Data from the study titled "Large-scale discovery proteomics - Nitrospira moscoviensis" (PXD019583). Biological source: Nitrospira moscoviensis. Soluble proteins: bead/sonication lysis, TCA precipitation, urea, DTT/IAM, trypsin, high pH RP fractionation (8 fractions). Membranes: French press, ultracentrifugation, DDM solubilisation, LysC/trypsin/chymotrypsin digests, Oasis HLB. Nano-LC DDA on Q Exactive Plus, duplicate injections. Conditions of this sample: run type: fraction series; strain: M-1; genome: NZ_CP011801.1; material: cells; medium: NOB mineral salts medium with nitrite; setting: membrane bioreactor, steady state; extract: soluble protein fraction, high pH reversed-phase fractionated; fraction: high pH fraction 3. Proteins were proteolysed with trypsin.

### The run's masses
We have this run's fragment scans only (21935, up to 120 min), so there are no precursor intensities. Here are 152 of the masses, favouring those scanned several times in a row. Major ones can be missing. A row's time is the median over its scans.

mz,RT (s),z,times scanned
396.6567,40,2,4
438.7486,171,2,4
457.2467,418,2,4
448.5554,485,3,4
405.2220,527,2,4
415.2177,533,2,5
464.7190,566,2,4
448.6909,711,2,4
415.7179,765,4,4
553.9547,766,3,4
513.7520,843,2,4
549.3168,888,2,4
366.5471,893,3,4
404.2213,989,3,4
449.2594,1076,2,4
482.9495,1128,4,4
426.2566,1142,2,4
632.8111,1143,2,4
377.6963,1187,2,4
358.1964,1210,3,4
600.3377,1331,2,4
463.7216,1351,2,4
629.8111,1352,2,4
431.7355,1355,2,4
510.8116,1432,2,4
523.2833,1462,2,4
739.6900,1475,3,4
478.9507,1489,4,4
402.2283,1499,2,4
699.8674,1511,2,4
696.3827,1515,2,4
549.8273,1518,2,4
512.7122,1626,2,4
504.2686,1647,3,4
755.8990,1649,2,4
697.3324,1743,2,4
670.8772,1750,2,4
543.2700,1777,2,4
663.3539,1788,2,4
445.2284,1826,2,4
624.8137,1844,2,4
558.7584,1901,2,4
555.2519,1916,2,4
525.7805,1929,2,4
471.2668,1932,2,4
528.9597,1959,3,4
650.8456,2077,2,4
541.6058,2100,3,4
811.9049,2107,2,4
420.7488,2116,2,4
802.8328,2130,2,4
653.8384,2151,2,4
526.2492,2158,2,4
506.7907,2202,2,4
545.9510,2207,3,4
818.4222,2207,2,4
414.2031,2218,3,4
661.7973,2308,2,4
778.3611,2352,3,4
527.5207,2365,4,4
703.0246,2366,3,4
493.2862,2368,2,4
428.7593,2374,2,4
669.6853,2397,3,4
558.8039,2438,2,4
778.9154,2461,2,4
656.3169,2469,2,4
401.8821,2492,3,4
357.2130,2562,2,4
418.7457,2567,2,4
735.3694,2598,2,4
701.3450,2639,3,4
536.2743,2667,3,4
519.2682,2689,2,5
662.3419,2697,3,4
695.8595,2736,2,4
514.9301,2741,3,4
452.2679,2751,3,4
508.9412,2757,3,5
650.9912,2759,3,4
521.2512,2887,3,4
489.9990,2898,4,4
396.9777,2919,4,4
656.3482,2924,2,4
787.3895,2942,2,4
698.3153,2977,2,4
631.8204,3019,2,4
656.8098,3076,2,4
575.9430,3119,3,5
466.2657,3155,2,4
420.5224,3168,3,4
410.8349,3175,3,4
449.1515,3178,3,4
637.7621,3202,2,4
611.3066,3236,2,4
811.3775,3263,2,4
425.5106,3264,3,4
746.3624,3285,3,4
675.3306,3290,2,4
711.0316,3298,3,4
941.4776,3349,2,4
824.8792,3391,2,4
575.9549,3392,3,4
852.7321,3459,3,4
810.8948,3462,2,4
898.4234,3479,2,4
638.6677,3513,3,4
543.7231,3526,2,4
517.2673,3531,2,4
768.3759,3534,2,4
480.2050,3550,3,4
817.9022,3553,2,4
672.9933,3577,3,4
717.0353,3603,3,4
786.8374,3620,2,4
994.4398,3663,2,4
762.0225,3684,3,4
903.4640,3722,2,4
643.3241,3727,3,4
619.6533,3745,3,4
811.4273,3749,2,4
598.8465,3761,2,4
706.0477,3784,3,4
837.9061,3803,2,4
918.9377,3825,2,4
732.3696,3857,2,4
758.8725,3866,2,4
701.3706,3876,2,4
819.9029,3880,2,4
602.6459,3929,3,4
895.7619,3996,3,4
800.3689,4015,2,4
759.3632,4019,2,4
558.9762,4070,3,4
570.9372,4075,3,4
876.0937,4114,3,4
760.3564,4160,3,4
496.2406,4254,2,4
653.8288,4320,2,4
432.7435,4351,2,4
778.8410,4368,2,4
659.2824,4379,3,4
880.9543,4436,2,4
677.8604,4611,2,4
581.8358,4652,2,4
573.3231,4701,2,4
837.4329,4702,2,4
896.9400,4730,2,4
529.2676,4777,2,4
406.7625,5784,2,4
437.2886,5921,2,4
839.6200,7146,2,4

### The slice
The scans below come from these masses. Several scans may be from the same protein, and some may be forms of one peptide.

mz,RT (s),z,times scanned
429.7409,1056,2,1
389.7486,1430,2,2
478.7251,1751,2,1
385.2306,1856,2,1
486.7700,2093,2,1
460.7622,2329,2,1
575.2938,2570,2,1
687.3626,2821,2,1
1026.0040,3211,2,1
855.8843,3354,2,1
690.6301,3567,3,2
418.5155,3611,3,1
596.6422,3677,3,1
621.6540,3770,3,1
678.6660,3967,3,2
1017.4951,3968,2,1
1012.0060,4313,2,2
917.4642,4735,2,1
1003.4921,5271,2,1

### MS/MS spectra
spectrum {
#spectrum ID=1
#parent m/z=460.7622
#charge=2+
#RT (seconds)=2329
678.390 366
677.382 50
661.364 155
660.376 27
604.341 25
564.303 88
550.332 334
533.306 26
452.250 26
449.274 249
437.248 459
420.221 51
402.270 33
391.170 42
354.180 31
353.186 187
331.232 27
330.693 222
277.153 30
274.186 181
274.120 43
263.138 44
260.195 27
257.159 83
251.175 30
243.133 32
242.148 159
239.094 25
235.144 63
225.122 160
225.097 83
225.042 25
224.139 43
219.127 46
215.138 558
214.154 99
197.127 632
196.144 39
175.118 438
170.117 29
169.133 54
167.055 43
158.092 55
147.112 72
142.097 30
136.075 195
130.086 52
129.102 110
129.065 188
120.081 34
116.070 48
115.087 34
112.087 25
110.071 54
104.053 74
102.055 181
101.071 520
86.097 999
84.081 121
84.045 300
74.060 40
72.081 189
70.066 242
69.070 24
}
Possible peptides:
1) EIQIYVR (prob. 0.99)
Source protein: Addiction module killer protein (NITMOv2_0924, A0A0K2G8S4)
Annotated peaks: y1 = 175.118, y2 = 274.186, y3 = 437.248, y4 = 550.332, y5 = 678.390, b2 = 243.133, y1-NH3 = 158.092, y2-NH3 = 257.159, y3-NH3 = 420.221, y4-NH3 = 533.306, y5-NH3 = 661.364, b2-H2O = 225.122, a1 = 102.055, a2 = 215.138, prec-NH3(2+) = 452.250, int. IQ-CO = 214.154, int. YV-CO = 235.144, int. IQ = 242.148, int. YV = 263.138, int. IY = 277.153, immonium V = 72.081, immonium E-H2O = 84.045, immonium L/I = 86.097, immonium Q = 101.071, immonium R-NH3 = 112.087, immonium Y = 136.075

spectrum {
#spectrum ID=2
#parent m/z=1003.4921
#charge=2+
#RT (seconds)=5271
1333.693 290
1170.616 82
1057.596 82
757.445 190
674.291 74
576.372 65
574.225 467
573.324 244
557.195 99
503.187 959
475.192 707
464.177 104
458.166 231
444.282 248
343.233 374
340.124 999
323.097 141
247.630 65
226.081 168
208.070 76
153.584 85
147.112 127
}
Possible peptides:
1) (-17.03)-QNNYAVYNDAIAIETPVK (prob. 0.99)
Source protein: Putative Nitrite oxidoreductase, cytochrome c containing membrane subunit (NITMOv2_3640, A0A0K2GHE3)
Annotated peaks: y1 = 147.112, y3 = 343.233, y4 = 444.282, y5 = 573.324, y7 = 757.445, y11 = 1170.616, y12 = 1333.693, b2 = 226.081, b3 = 340.124, b4 = 503.187, b5 = 574.225, b2-H2O = 208.070, b3-NH3 = 323.097, b5-NH3 = 557.195, a4 = 475.192, int. YNDA = 464.177

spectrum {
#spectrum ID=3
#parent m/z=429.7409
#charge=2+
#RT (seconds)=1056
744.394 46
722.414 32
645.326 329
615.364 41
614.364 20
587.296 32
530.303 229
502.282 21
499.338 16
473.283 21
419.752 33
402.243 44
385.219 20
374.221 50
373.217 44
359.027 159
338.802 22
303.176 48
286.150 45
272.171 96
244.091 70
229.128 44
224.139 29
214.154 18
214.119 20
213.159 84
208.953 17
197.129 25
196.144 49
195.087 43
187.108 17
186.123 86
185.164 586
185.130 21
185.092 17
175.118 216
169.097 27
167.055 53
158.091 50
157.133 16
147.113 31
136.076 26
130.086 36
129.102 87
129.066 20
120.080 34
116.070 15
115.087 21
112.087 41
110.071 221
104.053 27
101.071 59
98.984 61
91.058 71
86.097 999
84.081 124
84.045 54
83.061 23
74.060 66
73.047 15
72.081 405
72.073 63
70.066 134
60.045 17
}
Possible peptides: not identified

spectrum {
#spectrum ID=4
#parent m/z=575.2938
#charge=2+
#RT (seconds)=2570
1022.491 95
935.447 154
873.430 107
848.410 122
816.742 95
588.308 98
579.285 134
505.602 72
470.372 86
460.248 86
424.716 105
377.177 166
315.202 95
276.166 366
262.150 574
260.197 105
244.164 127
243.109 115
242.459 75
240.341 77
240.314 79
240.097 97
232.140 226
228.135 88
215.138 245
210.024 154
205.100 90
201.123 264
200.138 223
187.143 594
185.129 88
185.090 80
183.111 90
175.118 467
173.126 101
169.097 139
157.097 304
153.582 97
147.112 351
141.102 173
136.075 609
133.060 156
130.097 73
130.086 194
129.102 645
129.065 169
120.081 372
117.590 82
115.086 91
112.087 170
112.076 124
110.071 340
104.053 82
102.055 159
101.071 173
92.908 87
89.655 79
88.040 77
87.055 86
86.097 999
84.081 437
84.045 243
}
Possible peptides:
1) TLSPYQLN(+0.98)GR (prob. 0.65)
Source protein: Ornithine carbamoyltransferase (argF, A0A0K2G776), if the peptide is right
Annotated peaks: y1 = 175.118, y2 = 232.140, y4 = 460.248, y5 = 588.308, y7(2+) = 424.716, y8 = 935.447, b2 = 215.138, a2 = 187.143, immonium Q-NH3 = 84.045, immonium L/I = 86.097, immonium Q = 101.071, immonium R-NH3 = 112.087, immonium Y = 136.075

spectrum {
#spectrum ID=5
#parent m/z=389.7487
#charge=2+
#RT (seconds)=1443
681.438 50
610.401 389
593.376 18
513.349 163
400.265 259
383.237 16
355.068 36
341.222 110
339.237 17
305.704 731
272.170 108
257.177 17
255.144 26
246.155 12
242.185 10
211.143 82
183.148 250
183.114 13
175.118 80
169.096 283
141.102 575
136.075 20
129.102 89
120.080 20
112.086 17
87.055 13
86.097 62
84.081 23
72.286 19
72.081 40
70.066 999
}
Possible peptides:
1) PAPIKPR (prob. 0.99)
Source protein: Putative Nitrite oxidoreductase, cytochrome c containing membrane subunit (NITMOv2_3640, A0A0K2GHE3)
Annotated peaks: y1 = 175.118, y2 = 272.170, y3 = 400.265, y4 = 513.349, y4(2+) = 257.177, y5 = 610.401, y5(2+) = 305.704, y6 = 681.438, y6(2+) = 341.222, b2 = 169.096, y2-NH3 = 255.144, y3-NH3 = 383.237, y5-NH3 = 593.376, a2 = 141.102, int. PI-CO = 183.148, int. PI = 211.143, int. IK = 242.185, int. PIK = 339.237, immonium P = 70.066, immonium K-NH3 = 84.081, immonium L/I = 86.097, immonium R-NH3 = 112.086

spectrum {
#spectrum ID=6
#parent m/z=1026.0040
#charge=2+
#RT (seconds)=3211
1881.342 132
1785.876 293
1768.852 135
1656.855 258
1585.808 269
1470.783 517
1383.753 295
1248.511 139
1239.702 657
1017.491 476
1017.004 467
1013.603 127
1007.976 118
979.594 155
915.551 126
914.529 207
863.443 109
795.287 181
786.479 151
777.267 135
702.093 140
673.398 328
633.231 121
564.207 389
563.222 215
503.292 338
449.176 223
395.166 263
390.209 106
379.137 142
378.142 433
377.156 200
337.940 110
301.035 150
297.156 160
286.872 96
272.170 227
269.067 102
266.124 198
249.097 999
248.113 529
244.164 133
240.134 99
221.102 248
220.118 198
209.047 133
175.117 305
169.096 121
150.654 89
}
Possible peptides:
1) QHEADSGSPEVQIAVLTNR (prob. 0.99)
Source protein: Small ribosomal subunit protein uS15 (rpsO, A0A0K2GIR7)
Annotated peaks: y1 = 175.117, y3 = 390.209, y4 = 503.292, y6 = 673.398, y7 = 786.479, y8 = 914.529, y9 = 1013.603, y11 = 1239.702, y13 = 1383.753, y14 = 1470.783, y15 = 1585.808, y16 = 1656.855, y17 = 1785.876, b2 = 266.124, b3 = 395.166, y17-NH3 = 1768.852, b2-H2O = 248.113, b2-NH3 = 249.097, b3-H2O = 377.156, b3-NH3 = 378.142, b4-NH3 = 449.176, b5-H2O = 563.222, b5-NH3 = 564.207, b8-NH3 = 795.287, b12-NH3 = 1248.511, prec-H2O(2+) = 1017.004, prec-NH3(2+) = 1017.491

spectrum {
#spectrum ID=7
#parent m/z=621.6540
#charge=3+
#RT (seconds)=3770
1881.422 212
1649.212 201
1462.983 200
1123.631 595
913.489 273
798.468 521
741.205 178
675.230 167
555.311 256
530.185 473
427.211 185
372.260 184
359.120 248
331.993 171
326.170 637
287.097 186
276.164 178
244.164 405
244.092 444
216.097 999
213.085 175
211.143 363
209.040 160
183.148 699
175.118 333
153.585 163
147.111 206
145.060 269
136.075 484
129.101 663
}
Possible peptides:
1) (+57.02)-DADGNPLPIDPLTDKPK (prob. 0.70)
Source protein: Putative Nitrite oxidoreductase, cytochrome c containing membrane subunit (NITMOv2_3640, A0A0K2GHE3), if the peptide is right
Annotated peaks: y1 = 147.111, y2 = 244.164, y3 = 372.260, y7 = 798.468, y8 = 913.489, y10 = 1123.631, b2 = 244.092, b3 = 359.120, b5 = 530.185, y1-H2O = 129.101, a1 = 145.060, a2 = 216.097, int. PL-CO = 183.148, int. PL = 211.143, int. DP = 213.085, int. DGN = 287.097, int. PID = 326.170, int. PLTDK = 555.311

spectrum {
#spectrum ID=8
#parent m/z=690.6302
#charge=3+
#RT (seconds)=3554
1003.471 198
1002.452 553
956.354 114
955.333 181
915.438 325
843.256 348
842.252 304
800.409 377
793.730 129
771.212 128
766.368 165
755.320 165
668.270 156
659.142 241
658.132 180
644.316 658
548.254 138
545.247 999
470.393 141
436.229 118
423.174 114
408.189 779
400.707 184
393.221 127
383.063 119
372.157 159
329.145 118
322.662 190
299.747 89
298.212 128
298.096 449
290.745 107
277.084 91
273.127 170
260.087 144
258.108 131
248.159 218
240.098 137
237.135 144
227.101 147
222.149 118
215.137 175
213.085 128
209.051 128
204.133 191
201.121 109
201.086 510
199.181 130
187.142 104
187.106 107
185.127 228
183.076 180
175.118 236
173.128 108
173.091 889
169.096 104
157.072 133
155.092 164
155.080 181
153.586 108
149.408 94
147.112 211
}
Possible peptides: no peptide assigned

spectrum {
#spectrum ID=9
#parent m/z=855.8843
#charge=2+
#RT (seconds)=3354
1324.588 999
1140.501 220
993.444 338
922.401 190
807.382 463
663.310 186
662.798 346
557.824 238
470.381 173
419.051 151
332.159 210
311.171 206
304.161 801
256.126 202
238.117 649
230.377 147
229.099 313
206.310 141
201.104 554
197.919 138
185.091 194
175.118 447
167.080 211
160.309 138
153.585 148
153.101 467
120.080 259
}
Possible peptides:
1) GTPMPSFADSTTVDER (prob. 0.99)
Source protein: Putative Nitrite oxidoreductase, cytochrome c containing membrane subunit (NITMOv2_3640, A0A0K2GHE3)
Annotated peaks: y1 = 175.118, y2 = 304.161, y7 = 807.382, y8 = 922.401, y9 = 993.444, y10 = 1140.501, y12 = 1324.588, y12(2+) = 662.798, b3 = 256.126, b3-H2O = 238.117, int. PS-H2O = 167.080, int. PS = 185.091, int. PM-CO = 201.104, int. PM = 229.099, int. PSF = 332.159, immonium F = 120.080

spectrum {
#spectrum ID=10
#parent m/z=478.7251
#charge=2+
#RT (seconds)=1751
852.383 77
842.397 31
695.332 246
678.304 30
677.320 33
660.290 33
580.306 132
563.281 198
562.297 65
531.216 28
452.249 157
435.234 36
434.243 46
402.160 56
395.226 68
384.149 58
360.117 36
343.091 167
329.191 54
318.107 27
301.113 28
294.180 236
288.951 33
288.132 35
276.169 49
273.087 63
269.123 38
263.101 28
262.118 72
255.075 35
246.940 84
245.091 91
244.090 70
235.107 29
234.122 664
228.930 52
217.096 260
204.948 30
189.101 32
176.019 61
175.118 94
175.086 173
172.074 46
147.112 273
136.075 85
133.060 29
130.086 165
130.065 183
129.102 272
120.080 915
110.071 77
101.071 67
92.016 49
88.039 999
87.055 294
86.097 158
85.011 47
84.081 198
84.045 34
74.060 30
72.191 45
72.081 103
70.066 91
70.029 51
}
Possible peptides:
1) NFN(+0.98)QGTFK (prob. 0.99)
Source protein: Putative Nitrite oxidoreductase, cytochrome c containing membrane subunit (NITMOv2_3640, A0A0K2GHE3)
Annotated peaks: y1 = 147.112, y2 = 294.180, y3 = 395.226, y4 = 452.249, y5 = 580.306, y6 = 695.332, y7 = 842.397, b2 = 262.118, y1-H2O = 129.102, y1-NH3 = 130.086, y2-H2O = 276.169, y5-H2O = 562.297, y5-NH3 = 563.281, y6-H2O = 677.320, y6-NH3 = 678.304, b2-NH3 = 245.091, b3-NH3 = 360.117, a1 = 87.055, a2 = 234.122, int. FN(+0.98)-CO = 235.107, int. N(+0.98)Q = 244.090, int. FN(+0.98) = 263.101, int. N(+0.98)QG = 301.113, int. N(+0.98)QGT = 402.160, immonium T = 74.060, immonium Q-NH3 = 84.045, immonium K-NH3 = 84.081, immonium Q = 101.071, immonium F = 120.080

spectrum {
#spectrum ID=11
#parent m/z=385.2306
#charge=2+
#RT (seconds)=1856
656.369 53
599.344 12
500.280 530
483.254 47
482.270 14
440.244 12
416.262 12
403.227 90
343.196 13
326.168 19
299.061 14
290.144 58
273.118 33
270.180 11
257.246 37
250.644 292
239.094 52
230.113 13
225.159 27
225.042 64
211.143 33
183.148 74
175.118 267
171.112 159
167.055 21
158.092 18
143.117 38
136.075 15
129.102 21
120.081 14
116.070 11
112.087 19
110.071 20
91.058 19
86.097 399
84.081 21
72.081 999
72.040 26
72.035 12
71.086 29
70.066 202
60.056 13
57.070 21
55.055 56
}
Possible peptides:
1) LGVPIDR (prob. 0.99)
Source protein: DUF218 domain-containing protein (NITMOv2_4013, A0A0K2GIF6)
Annotated peaks: y1 = 175.118, y2 = 290.144, y3 = 403.227, y4 = 500.280, y4(2+) = 250.644, y5 = 599.344, y6 = 656.369, b2 = 171.112, b3 = 270.180, y1-NH3 = 158.092, y2-NH3 = 273.118, y4-H2O = 482.270, y4-NH3 = 483.254, a2 = 143.117, int. PI-CO = 183.148, int. PI = 211.143, int. PID = 326.168, immonium P = 70.066, immonium V = 72.081, immonium L/I = 86.097, immonium R-NH3 = 112.087

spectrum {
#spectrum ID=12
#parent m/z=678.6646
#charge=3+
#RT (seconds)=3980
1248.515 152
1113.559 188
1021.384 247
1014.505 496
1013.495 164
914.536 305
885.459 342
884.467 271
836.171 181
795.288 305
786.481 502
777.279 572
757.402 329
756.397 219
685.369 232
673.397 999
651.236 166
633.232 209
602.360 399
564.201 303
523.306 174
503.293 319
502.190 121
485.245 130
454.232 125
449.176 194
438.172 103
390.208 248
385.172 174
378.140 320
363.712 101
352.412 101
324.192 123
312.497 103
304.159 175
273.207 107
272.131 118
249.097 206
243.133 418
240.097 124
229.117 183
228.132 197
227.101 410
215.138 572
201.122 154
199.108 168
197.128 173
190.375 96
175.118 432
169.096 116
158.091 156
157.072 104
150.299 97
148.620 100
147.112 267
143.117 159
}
Relative to scan 6, the neutral mass is about 17.02 Da lighter. Shared peaks include scan 6's y1, y3, y4, y6, y7 and y8. Moved by the same mass: scan 6's b2 to 249.097, b3 to 378.140.
Possible peptides:
1) (-17.03)-QHEADSGSPEVQIAVLTNR (prob. 0.99)
Source protein: Small ribosomal subunit protein uS15 (rpsO, A0A0K2GIR7)
Annotated peaks: y1 = 175.118, y3 = 390.208, y4 = 503.293, y5 = 602.360, y6 = 673.397, y7 = 786.481, y8 = 914.536, b2 = 249.097, b3 = 378.140, b4 = 449.176, b5 = 564.201, b6 = 651.236, b8 = 795.288, b10 = 1021.384, b12 = 1248.515, y1-NH3 = 158.091, b8-H2O = 777.279, b10-H2O(2+) = 502.190, int. LT-H2O = 197.128, int. PE-CO = 199.108, int. EV-CO = 201.122, int. LT = 215.138, int. PE = 227.101, int. VQ = 228.132, int. EV = 229.117, int. PEVQ = 454.232

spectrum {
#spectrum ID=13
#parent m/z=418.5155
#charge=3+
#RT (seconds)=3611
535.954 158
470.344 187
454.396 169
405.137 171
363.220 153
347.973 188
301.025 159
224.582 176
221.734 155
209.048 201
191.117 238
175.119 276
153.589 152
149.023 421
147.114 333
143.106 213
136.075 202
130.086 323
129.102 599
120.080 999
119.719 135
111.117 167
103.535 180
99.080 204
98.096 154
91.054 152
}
Possible peptides: no peptide assigned

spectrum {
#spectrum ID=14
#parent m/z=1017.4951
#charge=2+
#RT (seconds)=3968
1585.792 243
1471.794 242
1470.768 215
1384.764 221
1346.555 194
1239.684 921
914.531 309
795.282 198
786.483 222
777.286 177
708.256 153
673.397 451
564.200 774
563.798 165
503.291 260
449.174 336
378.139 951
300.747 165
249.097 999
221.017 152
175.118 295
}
Same neutral mass as scan 12, at another charge and at about the same time. The peaks in common include scan 12's b4, b5, b8, y1, y4, y6, y7 and y8.
Possible peptides:
1) (-17.03)-QHEADSGSPEVQIAVLTNR (prob. 0.99)
Source protein: Small ribosomal subunit protein uS15 (rpsO, A0A0K2GIR7)
Annotated peaks: y1 = 175.118, y4 = 503.291, y6 = 673.397, y7 = 786.483, y8 = 914.531, y11 = 1239.684, y14 = 1470.768, y15 = 1585.792, b2 = 249.097, b3 = 378.139, b4 = 449.174, b5 = 564.200, b7 = 708.256, b8 = 795.282, b8-H2O = 777.286

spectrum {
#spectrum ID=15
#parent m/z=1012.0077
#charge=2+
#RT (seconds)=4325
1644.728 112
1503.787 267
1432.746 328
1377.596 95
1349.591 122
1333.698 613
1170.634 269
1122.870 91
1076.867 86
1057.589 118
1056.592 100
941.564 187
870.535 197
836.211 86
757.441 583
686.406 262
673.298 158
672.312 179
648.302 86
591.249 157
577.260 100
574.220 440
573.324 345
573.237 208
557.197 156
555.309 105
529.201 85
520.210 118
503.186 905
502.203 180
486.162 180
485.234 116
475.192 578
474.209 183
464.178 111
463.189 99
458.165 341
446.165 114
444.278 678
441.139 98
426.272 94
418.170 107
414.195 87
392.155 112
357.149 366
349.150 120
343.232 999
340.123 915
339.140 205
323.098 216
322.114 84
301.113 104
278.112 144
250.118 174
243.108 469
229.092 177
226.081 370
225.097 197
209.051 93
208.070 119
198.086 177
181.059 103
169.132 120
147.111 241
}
Compared with scan 2, the neutral mass is about 17.03 Da heavier. Shared peaks include scan 2's y1, y3, y4, y5, y7, y11 and y12. Moved by the same mass: that scan's b2 to 243.108, b3 to 357.149, b4 to 520.210, b5 to 591.249.
Possible peptides:
1) QNNYAVYNDAIAIETPVK (prob. 0.99)
Source protein: Putative Nitrite oxidoreductase, cytochrome c containing membrane subunit (NITMOv2_3640, A0A0K2GHE3)
Annotated peaks: y1 = 147.111, y3 = 343.232, y4 = 444.278, y5 = 573.324, y6 = 686.406, y7 = 757.441, y8 = 870.535, y9 = 941.564, y10 = 1056.592, y11 = 1170.634, y12 = 1333.698, y13 = 1432.746, y14 = 1503.787, b2 = 243.108, b3 = 357.149, b4 = 520.210, b5 = 591.249, y4-H2O = 426.272, y5-H2O = 555.309, b2-H2O = 225.097, b2-NH3 = 226.081, b3-H2O = 339.140, b3-NH3 = 340.123, b4-H2O = 502.203, b4-NH3 = 503.186, b5-H2O = 573.237, b5-NH3 = 574.220, b6-H2O = 672.312, b6-NH3 = 673.298, int. NN = 229.092, int. NY-CO = 250.118, int. NY = 278.112, int. NDA = 301.113, int. NYA = 349.150, int. NNY = 392.155, int. NDAI = 414.195, int. NNYA = 463.189, int. YNDA = 464.178, y10 isotope = 1057.589

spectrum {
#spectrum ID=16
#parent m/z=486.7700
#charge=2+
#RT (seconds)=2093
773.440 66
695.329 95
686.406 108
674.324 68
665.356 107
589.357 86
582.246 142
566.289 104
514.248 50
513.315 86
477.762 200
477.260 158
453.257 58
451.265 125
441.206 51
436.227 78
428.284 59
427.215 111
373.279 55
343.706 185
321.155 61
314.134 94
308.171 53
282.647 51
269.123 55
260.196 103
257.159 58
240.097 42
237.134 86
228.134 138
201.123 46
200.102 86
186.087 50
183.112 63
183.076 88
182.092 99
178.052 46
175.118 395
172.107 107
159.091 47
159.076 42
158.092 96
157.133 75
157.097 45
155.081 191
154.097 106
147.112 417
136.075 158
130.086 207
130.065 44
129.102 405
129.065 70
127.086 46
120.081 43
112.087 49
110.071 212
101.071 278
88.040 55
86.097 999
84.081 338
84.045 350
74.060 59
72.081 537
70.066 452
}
Possible peptides:
1) QASPTDLIK (prob. 0.99)
Source protein: diguanylate cyclase (NITMOv2_1123, A0A0K2G9L9)
Annotated peaks: y1 = 147.112, y2 = 260.196, y3 = 373.279, y5 = 589.357, y6 = 686.406, y6(2+) = 343.706, y7 = 773.440, b2 = 200.102, y1-H2O = 129.102, y1-NH3 = 130.086, b2-H2O = 182.092, b2-NH3 = 183.076, b3-H2O = 269.123, b6-H2O = 582.246, b7-H2O = 695.329, a1 = 101.071, a2 = 172.107, prec-H2O(2+) = 477.762, int. AS = 159.076, int. PTD = 314.134, int. PTDL = 427.215, immonium P = 70.066, immonium T = 74.060, immonium Q-NH3 = 84.045, immonium K-NH3 = 84.081, immonium L/I = 86.097, immonium D = 88.040
Another precursor seems to contribute: VHAQQQVVDLYR (3+, m/z 485.93): y1 = 175.118, b2 = 237.134, b3 = 308.171, b4 = 436.227, y3 = 451.265, y4 = 566.289, y5 = 665.356

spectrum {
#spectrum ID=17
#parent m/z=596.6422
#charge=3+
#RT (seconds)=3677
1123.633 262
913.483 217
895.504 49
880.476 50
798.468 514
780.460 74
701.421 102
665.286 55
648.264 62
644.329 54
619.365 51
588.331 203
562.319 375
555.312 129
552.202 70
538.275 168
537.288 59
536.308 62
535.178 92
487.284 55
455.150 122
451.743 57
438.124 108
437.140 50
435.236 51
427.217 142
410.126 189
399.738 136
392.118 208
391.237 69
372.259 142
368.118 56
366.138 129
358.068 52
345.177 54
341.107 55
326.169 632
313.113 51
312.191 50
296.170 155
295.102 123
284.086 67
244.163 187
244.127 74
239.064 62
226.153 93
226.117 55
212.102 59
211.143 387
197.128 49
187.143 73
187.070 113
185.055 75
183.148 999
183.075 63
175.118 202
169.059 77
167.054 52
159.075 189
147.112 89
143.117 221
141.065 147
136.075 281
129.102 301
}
Possible peptides:
1) DAD(-18.01)GNPLPIDPLTDKPK (prob. 0.60)
2) D(-18.01)ADGNPLPIDPLTDKPK (prob. 0.30)
Localization is not certain.
Source protein: Putative Nitrite oxidoreductase, cytochrome c containing membrane subunit (NITMOv2_3640, A0A0K2GHE3)
Annotated peaks, taking the likeliest candidate: y1 = 147.112, y2 = 244.163, y3 = 372.259, y4 = 487.284, y5 = 588.331, y6 = 701.421, y7 = 798.468, y7(2+) = 399.738, y10 = 1123.633, y10(2+) = 562.319, b2 = 187.070, b3 = 284.086, b4 = 341.107, b5 = 455.150, b6 = 552.202, b7 = 665.286, y1-H2O = 129.102, y2-H2O = 226.153, y7-H2O = 780.460, b2-H2O = 169.059, b5-H2O = 437.140, b5-NH3 = 438.124, b6-NH3 = 535.178, b7-NH3 = 648.264, a2 = 159.075, a4 = 313.113, int. PLT = 312.191, int. PID = 326.169, int. TDK = 345.177, int. D(-18.01)GNP = 366.138, int. DPLT = 427.217, int. PLPID = 536.308, int. PLTDK = 555.312

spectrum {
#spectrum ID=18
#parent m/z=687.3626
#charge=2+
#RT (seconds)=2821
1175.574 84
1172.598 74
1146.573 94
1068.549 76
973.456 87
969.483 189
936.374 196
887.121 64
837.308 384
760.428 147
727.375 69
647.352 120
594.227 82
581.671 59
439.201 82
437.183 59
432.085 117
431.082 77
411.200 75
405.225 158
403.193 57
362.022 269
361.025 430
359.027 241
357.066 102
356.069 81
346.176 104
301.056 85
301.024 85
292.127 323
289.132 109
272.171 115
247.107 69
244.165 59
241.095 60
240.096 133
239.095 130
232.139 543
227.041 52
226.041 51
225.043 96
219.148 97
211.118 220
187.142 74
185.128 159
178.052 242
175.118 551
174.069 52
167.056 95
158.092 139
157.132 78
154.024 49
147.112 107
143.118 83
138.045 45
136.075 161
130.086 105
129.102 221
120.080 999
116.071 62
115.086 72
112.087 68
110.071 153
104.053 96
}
Possible peptides:
1) AREQELLEVMR (prob. 0.99)
Source protein: diguanylate cyclase (NITMOv2_1123, A0A0K2G9L9)
Annotated peaks: y1 = 175.118, y3 = 405.225, y5 = 647.352, y6 = 760.428, y9 = 1146.573, b6 = 727.375, b8 = 969.483, b9 = 1068.549, y1-NH3 = 158.092, y2-NH3 = 289.132, b2-NH3 = 211.118, immonium M = 104.053, immonium R-NH3 = 112.087

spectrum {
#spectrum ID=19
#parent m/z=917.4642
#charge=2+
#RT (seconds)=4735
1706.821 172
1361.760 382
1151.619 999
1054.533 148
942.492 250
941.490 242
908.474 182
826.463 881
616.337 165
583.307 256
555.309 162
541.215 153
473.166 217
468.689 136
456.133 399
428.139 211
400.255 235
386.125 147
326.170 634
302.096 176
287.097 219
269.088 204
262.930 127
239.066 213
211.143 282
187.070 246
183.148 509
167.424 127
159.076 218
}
Possible peptides:
1) DADGNPLPIDPLTDK(+27.99)PK (prob. 0.85)
Source protein: Putative Nitrite oxidoreductase, cytochrome c containing membrane subunit (NITMOv2_3640, A0A0K2GHE3)
Annotated peaks: y3 = 400.255, y5 = 616.337, y7 = 826.463, y8 = 941.490, y10 = 1151.619, y12 = 1361.760, b2 = 187.070, b3 = 302.096, b5 = 473.166, b5-NH3 = 456.133, a2 = 159.076, prec-H2O(2+) = 908.474, int. PL-CO = 183.148, int. PL = 211.143, int. DGN = 287.097, int. PID = 326.170, int. PLTDK(+27.99) = 583.307, y8 isotope = 942.492

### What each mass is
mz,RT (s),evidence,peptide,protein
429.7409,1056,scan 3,unassigned,-
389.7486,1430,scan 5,PAPIKPR,"Putative Nitrite oxidoreductase, cytochrome c containing membrane subunit (A0A0K2GHE3)"
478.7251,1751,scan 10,NFN(+0.98)QGTFK,"Putative Nitrite oxidoreductase, cytochrome c containing membrane subunit (A0A0K2GHE3)"
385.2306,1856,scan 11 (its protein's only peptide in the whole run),LGVPIDR,DUF218 domain-containing protein (A0A0K2GIF6) (rests on one peptide)
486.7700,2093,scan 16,QASPTDLIK,diguanylate cyclase (A0A0K2G9L9)
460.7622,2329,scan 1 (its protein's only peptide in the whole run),EIQIYVR,Addiction module killer protein (A0A0K2G8S4) (rests on one peptide)
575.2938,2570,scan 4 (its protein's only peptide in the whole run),TLSPYQLN(+0.98)GR (uncertain),"argF, if the peptide is right (rests on one peptide)"
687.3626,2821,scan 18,AREQELLEVMR,diguanylate cyclase (A0A0K2G9L9)
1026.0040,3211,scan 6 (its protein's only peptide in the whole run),QHEADSGSPEVQIAVLTNR,rpsO (rests on one peptide)
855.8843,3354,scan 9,GTPMPSFADSTTVDER,"Putative Nitrite oxidoreductase, cytochrome c containing membrane subunit (A0A0K2GHE3)"
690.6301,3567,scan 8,unassigned,-
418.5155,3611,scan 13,unassigned,-
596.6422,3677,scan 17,DAD(-18.01)GNPLPIDPLTDKPK (site uncertain),"Putative Nitrite oxidoreductase, cytochrome c containing membrane subunit (A0A0K2GHE3)"
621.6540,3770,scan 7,(+57.02)-DADGNPLPIDPLTDKPK (uncertain),"Putative Nitrite oxidoreductase, cytochrome c containing membrane subunit (A0A0K2GHE3), if the peptide is right"
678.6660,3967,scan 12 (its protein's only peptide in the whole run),(-17.03)-QHEADSGSPEVQIAVLTNR,rpsO (rests on one peptide)
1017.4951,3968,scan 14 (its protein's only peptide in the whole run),(-17.03)-QHEADSGSPEVQIAVLTNR,rpsO (rests on one peptide)
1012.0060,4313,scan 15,QNNYAVYNDAIAIETPVK,"Putative Nitrite oxidoreductase, cytochrome c containing membrane subunit (A0A0K2GHE3)"
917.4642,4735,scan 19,DADGNPLPIDPLTDK(+27.99)PK,"Putative Nitrite oxidoreductase, cytochrome c containing membrane subunit (A0A0K2GHE3)"
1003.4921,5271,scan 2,(-17.03)-QNNYAVYNDAIAIETPVK,"Putative Nitrite oxidoreductase, cytochrome c containing membrane subunit (A0A0K2GHE3)"

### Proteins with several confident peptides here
- Scans 2, 5, 9, 10, 15, 17 and 19: 5 peptides of Putative Nitrite oxidoreductase, cytochrome c containing membrane subunit (NITMOv2_3640, A0A0K2GHE3). These scans cover residues 89-96, 259-274, 288-304, 412-429 and 434-440 of its 591 residues. Scan 7 may belong here too.
- Scans 16 and 18: 2 peptides of diguanylate cyclase (NITMOv2_1123, A0A0K2G9L9). These scans cover residues 137-147 and 294-302 of its 334 residues.